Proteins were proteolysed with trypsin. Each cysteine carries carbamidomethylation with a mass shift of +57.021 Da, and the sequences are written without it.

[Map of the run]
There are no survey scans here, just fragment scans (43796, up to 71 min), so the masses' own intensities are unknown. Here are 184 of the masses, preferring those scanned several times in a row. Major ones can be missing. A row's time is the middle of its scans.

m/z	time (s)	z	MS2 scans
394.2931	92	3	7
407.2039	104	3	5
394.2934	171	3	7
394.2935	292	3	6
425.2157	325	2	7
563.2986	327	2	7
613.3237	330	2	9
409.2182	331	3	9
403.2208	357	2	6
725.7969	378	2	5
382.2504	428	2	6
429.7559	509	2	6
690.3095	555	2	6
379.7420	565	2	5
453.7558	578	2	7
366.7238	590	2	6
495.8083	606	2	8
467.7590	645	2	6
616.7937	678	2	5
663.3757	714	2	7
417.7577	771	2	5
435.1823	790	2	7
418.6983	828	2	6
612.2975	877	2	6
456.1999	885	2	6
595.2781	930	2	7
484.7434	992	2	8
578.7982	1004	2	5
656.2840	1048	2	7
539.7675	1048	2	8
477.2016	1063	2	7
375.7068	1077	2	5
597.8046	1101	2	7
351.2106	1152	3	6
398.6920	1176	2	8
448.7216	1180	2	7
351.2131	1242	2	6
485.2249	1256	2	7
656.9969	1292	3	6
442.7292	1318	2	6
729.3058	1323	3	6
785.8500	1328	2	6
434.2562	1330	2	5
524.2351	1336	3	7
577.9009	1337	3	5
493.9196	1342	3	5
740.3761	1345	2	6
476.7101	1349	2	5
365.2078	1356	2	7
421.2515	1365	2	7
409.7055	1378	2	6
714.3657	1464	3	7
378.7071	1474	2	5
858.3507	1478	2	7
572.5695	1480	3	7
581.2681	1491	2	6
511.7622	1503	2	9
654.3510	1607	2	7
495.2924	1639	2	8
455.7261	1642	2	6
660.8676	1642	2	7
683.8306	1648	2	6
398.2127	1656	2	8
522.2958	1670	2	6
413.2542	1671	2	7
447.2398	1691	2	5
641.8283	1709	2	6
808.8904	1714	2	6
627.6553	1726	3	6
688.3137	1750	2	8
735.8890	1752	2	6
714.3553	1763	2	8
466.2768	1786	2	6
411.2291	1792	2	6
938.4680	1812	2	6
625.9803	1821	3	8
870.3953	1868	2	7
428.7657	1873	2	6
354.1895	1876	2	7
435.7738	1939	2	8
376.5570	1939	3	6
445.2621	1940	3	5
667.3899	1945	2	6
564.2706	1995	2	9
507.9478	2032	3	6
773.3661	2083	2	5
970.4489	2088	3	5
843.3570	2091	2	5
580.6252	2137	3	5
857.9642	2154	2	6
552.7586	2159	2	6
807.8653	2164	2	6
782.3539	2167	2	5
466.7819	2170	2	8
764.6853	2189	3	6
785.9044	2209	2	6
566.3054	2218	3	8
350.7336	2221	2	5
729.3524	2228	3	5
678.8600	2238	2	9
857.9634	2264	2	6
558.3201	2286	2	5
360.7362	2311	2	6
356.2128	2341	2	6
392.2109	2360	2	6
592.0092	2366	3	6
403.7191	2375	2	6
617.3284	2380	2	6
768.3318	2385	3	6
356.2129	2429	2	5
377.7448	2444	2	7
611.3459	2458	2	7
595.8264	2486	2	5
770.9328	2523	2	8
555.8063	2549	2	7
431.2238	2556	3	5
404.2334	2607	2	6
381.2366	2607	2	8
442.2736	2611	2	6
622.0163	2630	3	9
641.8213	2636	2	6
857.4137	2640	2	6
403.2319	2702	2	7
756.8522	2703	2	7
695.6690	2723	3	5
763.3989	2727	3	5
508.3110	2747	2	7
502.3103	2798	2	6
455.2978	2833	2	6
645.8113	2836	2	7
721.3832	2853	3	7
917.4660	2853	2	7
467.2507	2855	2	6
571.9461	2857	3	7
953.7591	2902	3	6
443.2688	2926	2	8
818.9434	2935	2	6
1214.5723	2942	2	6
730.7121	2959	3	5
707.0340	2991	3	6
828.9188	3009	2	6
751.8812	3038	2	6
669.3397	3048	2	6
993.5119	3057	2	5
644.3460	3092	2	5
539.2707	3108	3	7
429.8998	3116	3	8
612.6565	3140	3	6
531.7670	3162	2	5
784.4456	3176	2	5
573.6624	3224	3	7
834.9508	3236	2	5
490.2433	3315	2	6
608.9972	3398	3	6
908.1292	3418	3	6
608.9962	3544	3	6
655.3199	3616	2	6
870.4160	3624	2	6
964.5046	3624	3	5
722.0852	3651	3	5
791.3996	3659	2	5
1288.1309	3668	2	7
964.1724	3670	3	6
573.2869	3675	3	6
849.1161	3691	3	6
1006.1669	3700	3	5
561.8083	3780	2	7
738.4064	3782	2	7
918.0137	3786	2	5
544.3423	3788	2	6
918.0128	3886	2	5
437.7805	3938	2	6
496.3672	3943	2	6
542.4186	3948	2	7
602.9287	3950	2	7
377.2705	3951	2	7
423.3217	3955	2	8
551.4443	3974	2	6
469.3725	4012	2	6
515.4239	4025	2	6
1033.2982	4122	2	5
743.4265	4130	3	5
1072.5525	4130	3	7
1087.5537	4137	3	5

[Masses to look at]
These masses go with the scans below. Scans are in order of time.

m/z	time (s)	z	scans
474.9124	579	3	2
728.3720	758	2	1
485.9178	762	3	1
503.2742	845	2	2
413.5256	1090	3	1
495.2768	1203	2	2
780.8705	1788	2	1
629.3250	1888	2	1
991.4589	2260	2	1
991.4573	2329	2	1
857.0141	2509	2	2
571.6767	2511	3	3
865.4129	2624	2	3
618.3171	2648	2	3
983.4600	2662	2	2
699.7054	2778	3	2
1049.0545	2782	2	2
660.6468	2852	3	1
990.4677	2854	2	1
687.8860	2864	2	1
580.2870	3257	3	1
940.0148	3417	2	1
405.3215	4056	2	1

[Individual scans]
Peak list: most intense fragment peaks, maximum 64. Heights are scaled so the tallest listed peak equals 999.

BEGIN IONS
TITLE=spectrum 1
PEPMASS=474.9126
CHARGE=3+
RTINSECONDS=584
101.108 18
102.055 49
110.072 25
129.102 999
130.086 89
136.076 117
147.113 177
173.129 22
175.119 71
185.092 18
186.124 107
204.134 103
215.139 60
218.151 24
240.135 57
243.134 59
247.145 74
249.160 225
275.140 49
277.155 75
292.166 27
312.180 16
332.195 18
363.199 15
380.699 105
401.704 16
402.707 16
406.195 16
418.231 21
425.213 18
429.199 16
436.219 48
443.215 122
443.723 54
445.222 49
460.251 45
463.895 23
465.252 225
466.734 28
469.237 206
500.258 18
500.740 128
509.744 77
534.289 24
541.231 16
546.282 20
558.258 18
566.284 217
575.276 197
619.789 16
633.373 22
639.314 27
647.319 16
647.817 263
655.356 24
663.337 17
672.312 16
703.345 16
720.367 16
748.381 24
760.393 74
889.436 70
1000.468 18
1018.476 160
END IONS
Top hit: KYIEEGKDQQGK
Confidence in the match: 0.99
Matched peaks:
129.102	y1-H2O
647.817	y11^2
249.160	int. YI-CO
566.284	y10^2
469.237	prec-NH3^3
575.276	y5
147.113	y1
1018.476	y9
500.740	y9-H2O^2
136.076	imm. Y
186.124	y2-H2O
380.699	y7^2
204.134	y2
130.086	y1-NH3
509.744	y9^2
277.155	int. YI
760.393	y7
889.436	y8
215.139	int. IE-CO
243.134	int. IE
275.140	b2-NH3
445.222	y8^2
102.055	imm. E
436.219	y8-H2O^2
460.251	y4
292.166	b2
534.289	b4
558.258	y5-NH3
101.108	a1
332.195	y3
1000.468	y9-H2O
663.337	b5
429.199	int. IEEG
406.195	int. YIE

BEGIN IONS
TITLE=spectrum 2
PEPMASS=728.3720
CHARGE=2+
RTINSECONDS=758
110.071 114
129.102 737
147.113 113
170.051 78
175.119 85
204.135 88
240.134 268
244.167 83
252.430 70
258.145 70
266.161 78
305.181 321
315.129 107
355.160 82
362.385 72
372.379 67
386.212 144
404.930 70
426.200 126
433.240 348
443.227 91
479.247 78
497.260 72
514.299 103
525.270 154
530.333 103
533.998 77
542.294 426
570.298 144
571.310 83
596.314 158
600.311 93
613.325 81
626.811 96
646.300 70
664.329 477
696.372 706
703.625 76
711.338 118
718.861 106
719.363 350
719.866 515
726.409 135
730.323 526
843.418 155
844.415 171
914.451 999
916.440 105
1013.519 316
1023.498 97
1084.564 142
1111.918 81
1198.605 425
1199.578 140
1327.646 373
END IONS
Top hit: KENAVAICHGATGK
Confidence in the match: 0.99
Matched peaks:
914.451	y9
129.102	y1-H2O
730.323	y7
719.866	prec-NH3^2
664.329	y13^2
542.294	b5
1198.605	y12
1327.646	y13
719.363	prec-H2O^2
433.240	y5
305.181	y3
1013.519	y10
240.134	b2-H2O
596.314	b6-NH3
843.418	y8
525.270	b5-NH3
570.298	y6
1084.564	y11
726.409	b7
426.200	b4-NH3
110.071	imm. H
147.113	y1
315.129	int. ENA
514.299	a5
1023.498	b9
626.811	b12^2
443.227	b4
204.135	y2
355.160	b3-NH3
613.325	b6
258.145	b2

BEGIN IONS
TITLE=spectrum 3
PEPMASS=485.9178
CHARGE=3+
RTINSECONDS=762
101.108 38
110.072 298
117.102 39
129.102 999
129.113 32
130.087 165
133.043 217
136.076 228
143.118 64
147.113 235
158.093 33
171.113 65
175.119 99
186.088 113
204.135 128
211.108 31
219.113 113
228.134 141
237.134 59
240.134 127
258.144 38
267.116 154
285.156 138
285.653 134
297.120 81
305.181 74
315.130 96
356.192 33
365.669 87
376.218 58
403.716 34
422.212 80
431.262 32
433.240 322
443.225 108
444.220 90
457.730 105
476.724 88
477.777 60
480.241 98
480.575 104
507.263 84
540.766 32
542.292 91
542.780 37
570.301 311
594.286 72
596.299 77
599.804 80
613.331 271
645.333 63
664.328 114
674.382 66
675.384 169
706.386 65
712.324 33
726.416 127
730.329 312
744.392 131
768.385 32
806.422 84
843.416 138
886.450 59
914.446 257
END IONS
The same neutral mass as scan 2, in a different charge state and at about the same time. Shared peaks include scan 2's y2, y3, y5, y6, y7, y8, y9 and y13^2.
Top hit: KENAVAICHGATGK
Confidence in the match: 0.99
Matched peaks:
129.102	y1-H2O
433.240	y5
730.329	y7
570.301	y6
110.072	imm. H
613.331	b6
914.446	y9
147.113	y1
133.043	imm. C(cam)
130.087	y1-NH3
285.156	int. NAV
843.416	y8
285.653	y6^2
204.135	y2
240.134	b2-H2O
726.416	b7
664.328	y13^2
186.088	int. NA
443.225	b4
457.730	y9^2
480.575	prec-NH3^3 isotope
480.241	prec-NH3^3
315.130	int. ENA
542.292	b5
365.669	y7^2
507.263	y10^2
297.120	int. ENA-H2O
599.804	y12^2
422.212	y8^2
596.299	b6-NH3
305.181	y3
171.113	int. AV
143.118	int. AV-CO
886.450	b8
376.218	y4
101.108	a1
258.144	b2
542.780	y11^2
356.192	int. NAVA
158.093	int. NA-CO
712.324	y7-H2O
540.766	b10^2

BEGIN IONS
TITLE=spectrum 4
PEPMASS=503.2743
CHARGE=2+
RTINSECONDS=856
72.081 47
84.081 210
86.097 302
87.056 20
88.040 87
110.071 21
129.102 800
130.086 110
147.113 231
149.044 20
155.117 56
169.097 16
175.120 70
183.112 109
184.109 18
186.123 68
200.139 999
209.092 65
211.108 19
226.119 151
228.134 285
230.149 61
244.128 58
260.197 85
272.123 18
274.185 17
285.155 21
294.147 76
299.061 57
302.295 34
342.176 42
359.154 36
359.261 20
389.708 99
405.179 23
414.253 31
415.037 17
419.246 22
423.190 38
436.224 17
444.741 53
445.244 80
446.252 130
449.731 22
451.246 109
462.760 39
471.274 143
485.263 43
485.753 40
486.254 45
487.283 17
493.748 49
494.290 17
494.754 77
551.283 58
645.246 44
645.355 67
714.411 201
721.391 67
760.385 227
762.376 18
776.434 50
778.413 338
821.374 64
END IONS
Top hit: NIGGIKEM(ox)K
Confidence in the match: 0.50
Other candidates: NLGGIKEM(ox)K (0.50)
I/L variants: identical fragment masses.
Matched peaks, assuming the first:
200.139	a2
129.102	y1-H2O
778.413	y7
86.097	imm. L/I
228.134	b2
147.113	y1
84.081	imm. K-NH3
714.411	y7-CH4SO
471.274	prec-CH4SO^2
446.252	y8^2
130.086	y1-NH3
389.708	y7^2
294.147	y2
721.391	y6
230.149	y2-CH4SO
551.283	y4
342.176	b4
423.190	y3
414.253	y8-CH4SO^2
405.179	y3-H2O
285.155	b3
87.056	a1
211.108	b2-NH3
487.283	y4-CH4SO

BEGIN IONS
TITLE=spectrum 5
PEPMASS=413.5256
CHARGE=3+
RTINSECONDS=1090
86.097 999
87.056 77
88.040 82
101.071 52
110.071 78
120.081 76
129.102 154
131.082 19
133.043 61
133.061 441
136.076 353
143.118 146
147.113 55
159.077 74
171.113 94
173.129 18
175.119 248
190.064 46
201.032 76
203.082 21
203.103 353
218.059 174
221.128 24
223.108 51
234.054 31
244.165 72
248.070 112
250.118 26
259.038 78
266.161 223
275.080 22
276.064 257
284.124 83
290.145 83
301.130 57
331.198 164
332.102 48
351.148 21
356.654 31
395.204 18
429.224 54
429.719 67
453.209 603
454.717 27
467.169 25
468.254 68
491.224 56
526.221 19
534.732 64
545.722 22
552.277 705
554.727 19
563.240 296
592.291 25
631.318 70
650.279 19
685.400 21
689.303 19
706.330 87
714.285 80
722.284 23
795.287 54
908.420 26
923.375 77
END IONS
Top hit: not identified

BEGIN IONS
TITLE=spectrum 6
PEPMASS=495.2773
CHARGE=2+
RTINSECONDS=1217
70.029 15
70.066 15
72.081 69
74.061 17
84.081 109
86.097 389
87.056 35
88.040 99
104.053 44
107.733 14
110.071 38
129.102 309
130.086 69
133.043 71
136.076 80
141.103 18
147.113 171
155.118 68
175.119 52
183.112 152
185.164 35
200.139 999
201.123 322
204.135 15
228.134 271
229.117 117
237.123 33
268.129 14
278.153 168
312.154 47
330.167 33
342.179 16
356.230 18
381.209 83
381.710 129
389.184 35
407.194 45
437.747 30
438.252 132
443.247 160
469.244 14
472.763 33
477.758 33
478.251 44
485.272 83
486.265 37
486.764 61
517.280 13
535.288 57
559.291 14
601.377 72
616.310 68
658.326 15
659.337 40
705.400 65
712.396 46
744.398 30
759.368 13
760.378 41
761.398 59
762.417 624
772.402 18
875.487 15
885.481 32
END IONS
Top hit: NIGGIKEMK
Confidence in the match: 0.50
Other candidates: NLGGIKEMK (0.50)
I/L variants: identical fragment masses.
Matched peaks, assuming the first:
200.139	a2
762.417	y7
86.097	imm. L/I
129.102	y1-H2O
228.134	b2
147.113	y1
278.153	y2
438.252	y8^2
381.710	y7^2
84.081	imm. K-NH3
130.086	y1-NH3
705.400	y6
486.764	prec-NH3^2
535.288	y4
712.396	b7
407.194	y3
104.053	imm. M
486.265	prec-H2O^2
389.184	y3-H2O
87.056	a1
744.398	y7-H2O
356.230	int. GGIK
342.179	b4
268.129	b3-NH3
517.280	y4-H2O

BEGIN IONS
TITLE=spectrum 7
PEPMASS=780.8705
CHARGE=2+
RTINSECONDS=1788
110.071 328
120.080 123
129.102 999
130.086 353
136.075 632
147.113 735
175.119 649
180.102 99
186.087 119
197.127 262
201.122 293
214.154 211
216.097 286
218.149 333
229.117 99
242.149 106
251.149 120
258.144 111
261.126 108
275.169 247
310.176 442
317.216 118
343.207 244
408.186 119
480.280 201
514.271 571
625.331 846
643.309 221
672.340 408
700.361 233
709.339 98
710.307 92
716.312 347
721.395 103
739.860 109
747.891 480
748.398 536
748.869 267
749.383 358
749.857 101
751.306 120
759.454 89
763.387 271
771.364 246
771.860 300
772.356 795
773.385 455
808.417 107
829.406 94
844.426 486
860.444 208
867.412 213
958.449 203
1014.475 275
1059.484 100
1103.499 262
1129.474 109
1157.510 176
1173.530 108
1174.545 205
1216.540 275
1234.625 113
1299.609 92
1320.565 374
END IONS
Top hit: LSGQNTEEGYAVYK via the M+2 peak
Confidence in the match: 0.40
Other candidates: LSGQ(deam)NTEEGYAVYK via the M+1 peak (0.25); LSGQN(deam)TEEGYAVYK via the M+1 peak (0.20)
A deamidated peptide is hard to tell from a heavier isotope of the unmodified one.
Matched peaks, assuming the first:
129.102	y1-H2O
772.356	prec-NH3^2 2nd isotope
147.113	y1
136.075	imm. Y
310.176	y2
130.086	y1-NH3
771.860	prec-NH3^2 isotope
201.122	b2
771.364	prec-NH3^2
700.361	y6
958.449	y8
480.280	y4
258.144	b3
1173.530	y10
1059.484	y9
829.406	y7

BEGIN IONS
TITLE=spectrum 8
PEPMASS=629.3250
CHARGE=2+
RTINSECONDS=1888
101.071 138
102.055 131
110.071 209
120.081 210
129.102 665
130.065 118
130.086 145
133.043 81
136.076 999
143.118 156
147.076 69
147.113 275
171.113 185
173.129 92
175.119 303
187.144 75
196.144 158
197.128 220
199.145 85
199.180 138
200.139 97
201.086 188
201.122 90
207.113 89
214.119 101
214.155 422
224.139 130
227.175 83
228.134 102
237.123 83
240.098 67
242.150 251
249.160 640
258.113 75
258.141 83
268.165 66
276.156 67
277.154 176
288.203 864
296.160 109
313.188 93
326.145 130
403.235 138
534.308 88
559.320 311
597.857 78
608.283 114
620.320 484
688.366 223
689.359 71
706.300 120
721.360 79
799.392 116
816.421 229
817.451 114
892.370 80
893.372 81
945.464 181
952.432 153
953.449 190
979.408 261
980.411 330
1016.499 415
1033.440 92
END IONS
Top hit: QLAEQEGVDLR
Confidence in the match: 0.99
Matched peaks:
288.203	y2
620.320	prec-H2O^2
214.155	a2
1016.499	y9
559.320	y5
175.119	y1
242.150	b2
816.421	y7
688.366	y6
945.464	y8
952.432	b9-H2O
101.071	a1
403.235	y3
102.055	imm. E
224.139	b2-H2O
799.392	y7-NH3
296.160	b3-NH3
313.188	b3

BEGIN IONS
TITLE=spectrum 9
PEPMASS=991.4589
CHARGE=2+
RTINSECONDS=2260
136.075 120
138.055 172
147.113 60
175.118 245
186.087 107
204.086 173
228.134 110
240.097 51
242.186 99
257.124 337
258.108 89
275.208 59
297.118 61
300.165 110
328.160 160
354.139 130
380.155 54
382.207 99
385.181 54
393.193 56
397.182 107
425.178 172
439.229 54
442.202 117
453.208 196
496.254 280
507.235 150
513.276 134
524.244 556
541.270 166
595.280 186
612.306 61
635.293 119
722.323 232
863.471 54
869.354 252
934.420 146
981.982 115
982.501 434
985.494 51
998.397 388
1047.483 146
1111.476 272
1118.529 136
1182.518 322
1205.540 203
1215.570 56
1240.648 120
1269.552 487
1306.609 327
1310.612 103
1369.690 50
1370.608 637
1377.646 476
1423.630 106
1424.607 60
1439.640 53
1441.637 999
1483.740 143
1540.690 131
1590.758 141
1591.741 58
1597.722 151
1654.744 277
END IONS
Top hit: AANAGGVATSALEM(ox)SQNSMR
Confidence in the match: 0.99
Matched peaks:
1441.637	y13
1370.608	y12
524.244	b7-NH3
1269.552	y11
998.397	y8
257.124	b3
1182.518	y10
1654.744	y16
1111.476	y9
869.354	y7
175.118	y1
722.323	y6
595.280	b8-NH3
425.178	b6-NH3
541.270	b7
328.160	b4
1597.722	y15
507.235	y4
1047.483	y9-CH4SO
513.276	a7
1540.690	y14
635.293	y5
442.202	b6
300.165	a4
228.134	int. GVA
186.087	int. AN
1423.630	y13-H2O
612.306	b8
1424.607	y13-NH3
393.193	y3
385.181	b5
240.097	b3-NH3

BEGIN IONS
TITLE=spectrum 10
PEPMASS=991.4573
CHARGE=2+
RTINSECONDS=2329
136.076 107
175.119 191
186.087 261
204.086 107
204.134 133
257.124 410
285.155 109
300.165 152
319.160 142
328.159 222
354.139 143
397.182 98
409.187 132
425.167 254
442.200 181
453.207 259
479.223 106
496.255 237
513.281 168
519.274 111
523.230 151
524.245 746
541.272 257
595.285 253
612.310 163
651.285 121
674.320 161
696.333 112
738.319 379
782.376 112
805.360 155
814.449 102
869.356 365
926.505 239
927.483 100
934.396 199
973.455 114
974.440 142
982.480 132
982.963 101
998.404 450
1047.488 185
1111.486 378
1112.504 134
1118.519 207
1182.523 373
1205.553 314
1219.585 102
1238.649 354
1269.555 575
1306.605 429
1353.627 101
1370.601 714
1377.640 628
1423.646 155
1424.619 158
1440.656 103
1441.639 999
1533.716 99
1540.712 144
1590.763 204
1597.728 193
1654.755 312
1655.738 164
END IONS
The same precursor as scan 9. A modification may sit on another residue here, which would move the fragments between the two sites. Recurring here: that scan's y9, y10, y11, y12, y13, y14, y15 and y16.
Top hit: AANAGGVATSALEMSQNSM(ox)R
Confidence in the match: 0.99
Matched peaks:
1441.639	y13
524.245	b7-NH3
1370.601	y12
1377.640	y13-CH4SO
1269.555	y11
998.404	y8
1306.605	y12-CH4SO
257.124	b3
738.319	y6
1111.486	y9
1182.523	y10
869.356	y7
1205.553	y11-CH4SO
1654.755	y16
186.087	int. AN
541.272	b7
595.285	b8-NH3
328.159	b4
1118.519	y10-CH4SO
1597.728	y15
175.119	y1
1047.488	y9-CH4SO
442.200	b6
513.281	a7
612.310	b8
674.320	y6-CH4SO
1424.619	y13-NH3
805.360	y7-CH4SO
300.165	a4
523.230	y4
1540.712	y14
409.187	y3
651.285	y5
782.376	b10-H2O
696.333	b9-NH3
285.155	int. AGGV

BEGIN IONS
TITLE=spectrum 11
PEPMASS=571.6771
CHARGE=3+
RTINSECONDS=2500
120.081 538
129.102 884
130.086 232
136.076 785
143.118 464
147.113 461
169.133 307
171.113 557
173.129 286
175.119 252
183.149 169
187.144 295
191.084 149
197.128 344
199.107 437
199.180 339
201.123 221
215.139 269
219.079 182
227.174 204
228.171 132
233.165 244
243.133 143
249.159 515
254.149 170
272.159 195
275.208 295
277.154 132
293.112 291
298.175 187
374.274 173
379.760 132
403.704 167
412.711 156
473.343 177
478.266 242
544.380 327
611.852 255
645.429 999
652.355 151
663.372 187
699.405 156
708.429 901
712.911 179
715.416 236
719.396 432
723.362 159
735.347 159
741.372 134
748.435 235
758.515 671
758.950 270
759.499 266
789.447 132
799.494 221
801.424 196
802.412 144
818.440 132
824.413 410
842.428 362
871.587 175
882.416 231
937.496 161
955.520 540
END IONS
Top hit: VPTPTGSTTILTAVVKK
Confidence in the match: 0.99
Matched peaks:
645.429	y6
708.429	y14^2
129.102	y1-H2O
758.515	y7
171.113	int. AV
955.520	b10
143.118	int. AV-CO
147.113	y1
199.107	int. PT
824.413	b9-H2O
842.428	b9
197.128	b2
199.180	int. IL-CO
544.380	y5
169.133	a2
275.208	y2
187.144	int. TI-CO
758.950	y15^2
215.139	int. TI
478.266	b5-H2O
130.086	y1-NH3
227.174	int. IL
272.159	int. TAV
298.175	b3
473.343	y4
871.587	y8
374.274	y3
254.149	int. TAV-H2O
937.496	b10-H2O
723.362	b8-H2O
741.372	b8
228.171	int. VK
379.760	y7^2

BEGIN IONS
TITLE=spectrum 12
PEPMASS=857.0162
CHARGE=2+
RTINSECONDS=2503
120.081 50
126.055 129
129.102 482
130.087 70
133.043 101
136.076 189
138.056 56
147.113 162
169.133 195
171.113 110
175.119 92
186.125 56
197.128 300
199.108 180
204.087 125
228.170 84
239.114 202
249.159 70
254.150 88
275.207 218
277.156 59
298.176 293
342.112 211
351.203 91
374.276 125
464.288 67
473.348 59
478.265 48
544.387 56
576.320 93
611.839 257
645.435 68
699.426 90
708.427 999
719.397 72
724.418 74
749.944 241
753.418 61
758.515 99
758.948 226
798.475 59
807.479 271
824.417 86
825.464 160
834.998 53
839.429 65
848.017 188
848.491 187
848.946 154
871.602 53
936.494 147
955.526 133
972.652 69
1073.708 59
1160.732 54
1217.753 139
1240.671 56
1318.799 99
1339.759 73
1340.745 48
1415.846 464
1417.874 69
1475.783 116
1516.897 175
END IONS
The same neutral mass as scan 11, at another charge and at about the same time. The peaks in common include scan 11's y3, y4, y5, y6, y7, y8, y14^2 and y15^2.
Top hit: VPTPTGSTTILTAVVKK
Confidence in the match: 0.90
Matched peaks:
708.427	y14^2
129.102	y1-H2O
1415.846	y14
197.128	b2
298.176	b3
807.479	y16^2
749.944	y15-H2O^2
758.948	y15^2
275.207	y2
169.133	a2
848.017	prec-H2O^2
848.491	prec-NH3^2
199.108	int. PT
1516.897	y15
147.113	y1
1217.753	y12
955.526	b10
374.276	y3
171.113	int. AV
1318.799	y13
758.515	y7
699.426	y14-H2O^2
824.417	b9-H2O
228.170	int. VK
1339.759	b14
130.087	y1-NH3
972.652	y9
645.435	y6
1073.708	y10
473.348	y4
798.475	y16-H2O^2
1240.671	b13
544.387	y5
1160.732	y11
871.602	y8
478.265	b5-H2O

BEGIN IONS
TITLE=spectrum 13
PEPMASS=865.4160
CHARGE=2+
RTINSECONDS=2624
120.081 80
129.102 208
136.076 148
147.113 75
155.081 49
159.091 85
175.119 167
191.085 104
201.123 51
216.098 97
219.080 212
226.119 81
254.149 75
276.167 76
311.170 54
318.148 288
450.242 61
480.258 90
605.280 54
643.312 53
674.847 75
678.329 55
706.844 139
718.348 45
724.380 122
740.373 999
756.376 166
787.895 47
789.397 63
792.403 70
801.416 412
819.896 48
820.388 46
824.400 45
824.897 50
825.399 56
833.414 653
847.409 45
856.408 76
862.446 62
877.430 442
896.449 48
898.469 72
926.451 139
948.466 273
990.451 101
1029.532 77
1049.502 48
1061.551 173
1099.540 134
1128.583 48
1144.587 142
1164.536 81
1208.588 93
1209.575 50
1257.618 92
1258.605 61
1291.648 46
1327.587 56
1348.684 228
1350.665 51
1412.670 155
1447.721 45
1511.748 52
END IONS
Top hit: M(ox)AVGFM(ox)LAHPYGFTR
Confidence in the match: 0.99
Matched peaks:
740.373	y6
833.414	prec-CH4SO^2
877.430	y7
318.148	b3
948.466	y8
1348.684	y12-CH4SO
219.080	b2
1061.551	y9
175.119	y1
756.376	y13^2
1412.670	y12
136.076	imm. Y
1144.587	y10-CH4SO
706.844	y12^2
926.451	b9-CH4SO
724.380	y13-CH4SO^2
191.085	a2
990.451	b9
1208.588	y10
480.258	y4
120.081	imm. F
276.167	y2
856.408	prec-H2O^2
254.149	b3-CH4SO
674.847	y12-CH4SO^2
789.397	b8-CH4SO
678.329	y11^2
311.170	b4-CH4SO
643.312	y5
1511.748	y13
155.081	b2-CH4SO

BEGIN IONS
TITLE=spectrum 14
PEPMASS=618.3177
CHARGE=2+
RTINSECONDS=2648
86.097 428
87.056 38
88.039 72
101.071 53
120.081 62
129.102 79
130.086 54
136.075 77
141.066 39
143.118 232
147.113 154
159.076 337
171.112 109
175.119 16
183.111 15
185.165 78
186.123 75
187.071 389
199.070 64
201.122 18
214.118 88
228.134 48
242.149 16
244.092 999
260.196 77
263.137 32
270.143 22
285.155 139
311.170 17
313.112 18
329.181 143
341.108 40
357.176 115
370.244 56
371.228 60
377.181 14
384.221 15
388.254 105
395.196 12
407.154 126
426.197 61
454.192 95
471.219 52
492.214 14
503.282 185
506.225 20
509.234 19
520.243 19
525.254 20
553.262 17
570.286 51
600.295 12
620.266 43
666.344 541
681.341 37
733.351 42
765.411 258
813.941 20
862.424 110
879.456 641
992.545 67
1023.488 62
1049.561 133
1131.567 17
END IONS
Top hit: DAGLNVYDQIK
Confidence in the match: 0.99
Matched peaks:
244.092	b3
879.456	y7
666.344	y5
86.097	imm. L/I
187.071	b2
159.076	a2
765.411	y6
143.118	int. GL-CO
503.282	y4
147.113	y1
329.181	a4
285.155	int. GLN
1049.561	y9
407.154	int. YDQ
357.176	b4
862.424	y7-NH3
171.112	int. GL
388.254	y3
454.192	b5-NH3
214.118	int. NV
129.102	y1-H2O
136.075	imm. Y
260.196	y2
186.123	int. NV-CO
88.039	a1
992.545	y8
371.228	y3-NH3
370.244	y3-H2O
130.086	y1-NH3
101.071	imm. Q
471.219	b5
570.286	b6
228.134	int. LN
733.351	b7
87.056	imm. N
263.137	int. VY
506.225	int. VYDQ
553.262	b6-NH3
242.149	int. QI
384.221	int. GLNV
377.181	int. NVY

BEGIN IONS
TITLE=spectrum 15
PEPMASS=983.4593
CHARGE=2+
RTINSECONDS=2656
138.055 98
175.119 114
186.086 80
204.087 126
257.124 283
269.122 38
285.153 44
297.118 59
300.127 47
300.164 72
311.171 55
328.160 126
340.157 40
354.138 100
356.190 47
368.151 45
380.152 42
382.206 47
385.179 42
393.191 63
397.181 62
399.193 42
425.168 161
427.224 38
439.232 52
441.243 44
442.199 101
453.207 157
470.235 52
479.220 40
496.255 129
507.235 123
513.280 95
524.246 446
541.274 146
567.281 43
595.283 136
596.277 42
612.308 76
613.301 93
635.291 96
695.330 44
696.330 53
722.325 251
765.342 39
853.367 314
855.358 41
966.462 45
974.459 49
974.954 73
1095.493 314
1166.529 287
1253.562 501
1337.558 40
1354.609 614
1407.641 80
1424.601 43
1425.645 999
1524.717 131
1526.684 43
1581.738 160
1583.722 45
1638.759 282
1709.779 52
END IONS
Relative to scan 10, the neutral mass is about 16.00 Da lighter. The peaks in common include scan 10's b3, b4, b7, b8 and y1. Shifted by that mass: that scan's y3 to 393.191, y4 to 507.235, y5 to 635.291, y6 to 722.325, y7 to 853.367.
Top hit: AANAGGVATSALEMSQNSMR
Confidence in the match: 0.99
Matched peaks:
1425.645	y13
1354.609	y12
1253.562	y11
524.246	b7-NH3
853.367	y7
1095.493	y9
1166.529	y10
257.124	b3
1638.759	y16
722.325	y6
1581.738	y15
541.274	b7
595.283	b8-NH3
1524.717	y14
328.160	b4
507.235	y4
175.119	y1
635.291	y5
513.280	a7
186.086	int. AN
1407.641	y13-H2O
612.308	b8
974.954	prec-NH3^2
393.191	y3
696.330	b9-NH3
1709.779	y17
974.459	prec-H2O^2
285.153	int. AGGV
385.179	b5

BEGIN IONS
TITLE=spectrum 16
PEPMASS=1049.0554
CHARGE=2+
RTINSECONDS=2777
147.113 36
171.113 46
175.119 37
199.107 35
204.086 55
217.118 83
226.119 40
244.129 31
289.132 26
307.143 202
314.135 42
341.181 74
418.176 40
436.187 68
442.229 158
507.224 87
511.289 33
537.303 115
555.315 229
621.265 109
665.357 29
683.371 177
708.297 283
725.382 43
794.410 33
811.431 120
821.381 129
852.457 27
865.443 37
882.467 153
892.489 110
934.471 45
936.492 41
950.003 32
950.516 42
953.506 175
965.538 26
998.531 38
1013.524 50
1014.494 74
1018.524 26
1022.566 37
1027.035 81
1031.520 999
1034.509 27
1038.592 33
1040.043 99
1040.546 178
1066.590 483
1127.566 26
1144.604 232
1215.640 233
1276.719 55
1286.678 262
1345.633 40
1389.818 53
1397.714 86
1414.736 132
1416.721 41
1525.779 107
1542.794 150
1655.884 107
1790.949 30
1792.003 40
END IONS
Top hit: TPDKLQQAALPLLSNAECK
Confidence in the match: 0.99
Matched peaks:
1031.520	y9
1066.590	b10
708.297	y6
1286.678	y12
1215.640	y11
1144.604	y10
555.315	b5
307.143	y2
1040.546	prec-NH3^2
683.371	b6
953.506	b9
442.229	b4
882.467	b8
1542.794	y14
1414.736	y13
821.381	y7
811.431	b7
537.303	b5-H2O
892.489	y16^2
621.265	y5
1655.884	y15
1525.779	y14-NH3
1040.043	prec-H2O^2
507.224	y4
1397.714	y13-NH3
1014.494	y9-NH3
341.181	int. PDK
436.187	y3
1276.719	b12
1389.818	b13
171.113	a2
934.471	y8
314.135	b3
418.176	y3-H2O
998.531	y18^2
865.443	b8-NH3
147.113	y1
199.107	b2
794.410	b7-NH3
1038.592	a10
950.003	y17^2
244.129	int. DK
1790.949	b17
665.357	b6-H2O
289.132	y2-H2O
1127.566	y10-NH3

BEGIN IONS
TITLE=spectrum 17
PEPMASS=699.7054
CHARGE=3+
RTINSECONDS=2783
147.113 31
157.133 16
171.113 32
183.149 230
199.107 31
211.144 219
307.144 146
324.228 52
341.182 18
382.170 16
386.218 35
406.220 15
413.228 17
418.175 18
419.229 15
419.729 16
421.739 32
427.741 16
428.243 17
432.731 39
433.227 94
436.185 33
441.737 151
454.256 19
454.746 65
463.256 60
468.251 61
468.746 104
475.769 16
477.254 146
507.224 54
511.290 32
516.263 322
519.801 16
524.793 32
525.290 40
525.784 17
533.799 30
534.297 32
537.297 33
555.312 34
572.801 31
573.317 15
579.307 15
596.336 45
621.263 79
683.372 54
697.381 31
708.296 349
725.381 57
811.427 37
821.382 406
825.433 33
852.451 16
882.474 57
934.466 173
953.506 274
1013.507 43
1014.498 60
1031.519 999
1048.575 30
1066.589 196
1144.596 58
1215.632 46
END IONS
The same neutral mass as scan 16, in a different charge state and at about the same time. Shared peaks include that scan's y4, y5, y6, y7, y8, y9, y10 and y11.
Top hit: TPDKLQQAALPLLSNAECK
Confidence in the match: 0.99
Matched peaks:
1031.519	y9
821.382	y7
708.296	y6
516.263	y9^2
953.506	b9
183.149	int. LP-CO
211.144	int. LP
1066.589	b10
934.466	y8
441.737	b8^2
307.144	y2
477.254	b9^2
468.746	b9-NH3^2
433.227	b8-NH3^2
621.263	y5
468.251	b9-H2O^2
1014.498	y9-NH3
1144.596	y10
882.474	b8
507.224	y4
683.372	b6
324.228	int. LPL
1215.632	y11
596.336	int. PLLSNA
1013.507	y9-H2O
525.290	b10-NH3^2
432.731	b8-H2O^2
811.427	b7
555.312	b5
537.297	b5-H2O
436.185	y3
524.793	b10-H2O^2
171.113	a2
534.297	b10^2 isotope
147.113	y1
199.107	b2
572.801	y10^2
533.799	b10^2
1048.575	b10-H2O
341.182	int. PDK
418.175	y3-H2O
406.220	b7^2
573.317	b11-H2O^2

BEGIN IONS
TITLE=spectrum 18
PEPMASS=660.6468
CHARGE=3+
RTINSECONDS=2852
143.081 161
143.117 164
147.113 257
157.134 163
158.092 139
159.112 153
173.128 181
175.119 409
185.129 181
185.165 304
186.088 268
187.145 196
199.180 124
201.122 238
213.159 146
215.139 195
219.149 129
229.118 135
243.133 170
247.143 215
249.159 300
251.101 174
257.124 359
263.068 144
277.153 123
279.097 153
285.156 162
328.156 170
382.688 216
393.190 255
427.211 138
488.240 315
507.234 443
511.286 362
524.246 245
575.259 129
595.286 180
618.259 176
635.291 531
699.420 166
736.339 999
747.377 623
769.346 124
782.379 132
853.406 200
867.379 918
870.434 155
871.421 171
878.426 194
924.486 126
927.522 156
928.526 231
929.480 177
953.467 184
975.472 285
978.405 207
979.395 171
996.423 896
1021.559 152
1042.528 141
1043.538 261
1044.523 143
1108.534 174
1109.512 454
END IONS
Top hit: unassigned

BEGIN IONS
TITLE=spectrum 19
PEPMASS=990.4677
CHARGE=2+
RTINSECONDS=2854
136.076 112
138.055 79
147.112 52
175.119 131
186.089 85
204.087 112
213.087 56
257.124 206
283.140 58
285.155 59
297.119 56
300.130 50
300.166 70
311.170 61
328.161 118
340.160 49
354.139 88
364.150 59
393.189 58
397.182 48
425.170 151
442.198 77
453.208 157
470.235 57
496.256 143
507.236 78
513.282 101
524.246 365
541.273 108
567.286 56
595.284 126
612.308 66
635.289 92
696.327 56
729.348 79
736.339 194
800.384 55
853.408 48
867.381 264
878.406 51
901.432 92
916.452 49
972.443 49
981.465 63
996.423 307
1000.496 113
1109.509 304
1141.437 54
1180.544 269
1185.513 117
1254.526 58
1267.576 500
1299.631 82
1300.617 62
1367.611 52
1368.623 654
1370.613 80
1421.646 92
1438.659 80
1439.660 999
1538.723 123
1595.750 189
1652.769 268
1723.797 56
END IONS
Top hit: no confident match

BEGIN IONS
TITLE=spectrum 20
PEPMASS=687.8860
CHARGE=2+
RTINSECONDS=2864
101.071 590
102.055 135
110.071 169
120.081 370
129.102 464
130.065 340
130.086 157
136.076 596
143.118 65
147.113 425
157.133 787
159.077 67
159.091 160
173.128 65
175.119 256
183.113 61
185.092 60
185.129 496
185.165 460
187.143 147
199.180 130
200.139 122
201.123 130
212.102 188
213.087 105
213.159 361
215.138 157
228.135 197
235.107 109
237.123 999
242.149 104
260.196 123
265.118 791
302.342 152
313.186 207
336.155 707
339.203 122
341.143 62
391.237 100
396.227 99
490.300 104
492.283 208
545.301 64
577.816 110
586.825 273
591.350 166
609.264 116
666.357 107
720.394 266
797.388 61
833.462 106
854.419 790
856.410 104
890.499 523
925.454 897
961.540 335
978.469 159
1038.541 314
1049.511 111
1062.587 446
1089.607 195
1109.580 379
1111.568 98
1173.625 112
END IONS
Top hit: ALQATGLEVTMIK
Confidence in the match: 0.95
Matched peaks:
157.133	a2
101.071	imm. Q
890.499	y8
185.129	b2
129.102	y1-H2O
1062.587	y10
147.113	y1
586.825	y11-H2O^2
720.394	y6
492.283	y4
313.186	b3
591.350	y5
130.086	y1-NH3
102.055	imm. E
260.196	y2
1173.625	y11-NH3
391.237	y3

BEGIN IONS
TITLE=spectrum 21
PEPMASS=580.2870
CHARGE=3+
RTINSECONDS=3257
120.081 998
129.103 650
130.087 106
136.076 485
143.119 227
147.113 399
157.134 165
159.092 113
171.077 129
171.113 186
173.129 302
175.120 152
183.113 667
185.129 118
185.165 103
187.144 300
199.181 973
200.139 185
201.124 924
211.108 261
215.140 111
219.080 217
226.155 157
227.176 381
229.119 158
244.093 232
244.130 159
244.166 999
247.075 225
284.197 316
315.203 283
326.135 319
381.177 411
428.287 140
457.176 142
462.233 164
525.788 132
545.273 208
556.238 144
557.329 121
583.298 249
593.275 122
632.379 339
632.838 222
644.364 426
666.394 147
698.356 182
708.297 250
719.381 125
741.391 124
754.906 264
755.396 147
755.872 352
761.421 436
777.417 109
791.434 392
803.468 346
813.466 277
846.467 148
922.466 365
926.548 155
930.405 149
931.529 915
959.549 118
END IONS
Top hit: EVDMVDKMFSEIAPK
Confidence in the match: 0.99
Matched peaks:
244.166	y2
120.081	imm. F
201.124	a2
129.103	y1-H2O
644.364	y6
147.113	y1
791.434	y7
922.466	y8
755.872	y13^2
326.135	b3-H2O
315.203	y3
211.108	b2-H2O
583.298	y10^2
632.838	y11^2
698.356	y12^2
229.119	b2
226.155	y2-H2O
930.405	b8-H2O
556.238	b5-H2O
457.176	b4-H2O
428.287	y4
525.788	y9^2
557.329	y5
130.087	y1-NH3

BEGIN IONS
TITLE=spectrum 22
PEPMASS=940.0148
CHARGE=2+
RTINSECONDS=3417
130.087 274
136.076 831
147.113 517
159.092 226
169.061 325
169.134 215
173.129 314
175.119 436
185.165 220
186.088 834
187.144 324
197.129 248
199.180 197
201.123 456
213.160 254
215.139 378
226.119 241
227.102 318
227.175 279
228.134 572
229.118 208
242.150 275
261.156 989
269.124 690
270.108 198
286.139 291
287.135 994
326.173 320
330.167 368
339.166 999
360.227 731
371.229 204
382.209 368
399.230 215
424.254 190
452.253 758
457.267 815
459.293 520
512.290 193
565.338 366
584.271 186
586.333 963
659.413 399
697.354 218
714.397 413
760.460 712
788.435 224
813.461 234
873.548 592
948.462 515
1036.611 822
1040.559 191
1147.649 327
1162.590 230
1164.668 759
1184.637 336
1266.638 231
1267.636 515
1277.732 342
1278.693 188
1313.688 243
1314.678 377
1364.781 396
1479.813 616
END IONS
Top hit: GQTLDSLQYLTSLVVNK
Confidence in the match: 0.99
Matched peaks:
287.135	b3
261.156	y2
186.088	b2
136.076	imm. Y
1036.611	y9
1164.668	y10
360.227	y3
760.460	y7
269.124	b3-H2O
1479.813	y13
873.548	y8
459.293	y4
147.113	y1
201.123	int. SL
659.413	y6
1364.781	y12
215.139	int. TL
330.167	int. TLD
382.209	b4-H2O
1277.732	y11
1147.649	y10-NH3
169.061	b2-NH3
187.144	int. TL-CO
173.129	int. SL-CO
242.150	int. LQ
130.087	y1-NH3
213.160	int. LV
197.129	int. TL-H2O
788.435	y14-NH3^2
185.165	int. LV-CO
697.354	b7-H2O
229.118	int. LD
270.108	b3-NH3
584.271	b6-H2O

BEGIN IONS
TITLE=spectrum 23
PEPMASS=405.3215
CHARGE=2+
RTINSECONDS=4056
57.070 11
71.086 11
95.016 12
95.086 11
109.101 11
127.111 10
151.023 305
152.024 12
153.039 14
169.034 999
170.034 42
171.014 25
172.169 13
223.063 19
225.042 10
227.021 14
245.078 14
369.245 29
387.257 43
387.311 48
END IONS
Top hit: no reliable match

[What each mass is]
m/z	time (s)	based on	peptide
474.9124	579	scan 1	KYIEEGKDQQGK
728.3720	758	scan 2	KENAVAICHGATGK
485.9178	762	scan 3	KENAVAICHGATGK
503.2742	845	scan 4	NIGGIKEM(ox)K (I or L uncertain)
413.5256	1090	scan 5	not assigned
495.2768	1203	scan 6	NIGGIKEMK (I or L uncertain)
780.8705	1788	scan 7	LSGQNTEEGYAVYK via the M+2 peak (uncertain)
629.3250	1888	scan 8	QLAEQEGVDLR
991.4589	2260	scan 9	AANAGGVATSALEM(ox)SQNSMR
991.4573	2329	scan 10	AANAGGVATSALEMSQNSM(ox)R
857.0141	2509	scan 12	VPTPTGSTTILTAVVKK
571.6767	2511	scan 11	VPTPTGSTTILTAVVKK
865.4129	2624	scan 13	M(ox)AVGFM(ox)LAHPYGFTR
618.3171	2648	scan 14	DAGLNVYDQIK
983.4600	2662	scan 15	AANAGGVATSALEMSQNSMR
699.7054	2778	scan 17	TPDKLQQAALPLLSNAECK
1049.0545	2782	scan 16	TPDKLQQAALPLLSNAECK
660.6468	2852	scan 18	not assigned
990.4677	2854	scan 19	not assigned
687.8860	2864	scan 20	ALQATGLEVTMIK
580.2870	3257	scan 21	EVDMVDKMFSEIAPK
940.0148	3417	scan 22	GQTLDSLQYLTSLVVNK
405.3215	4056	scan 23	not assigned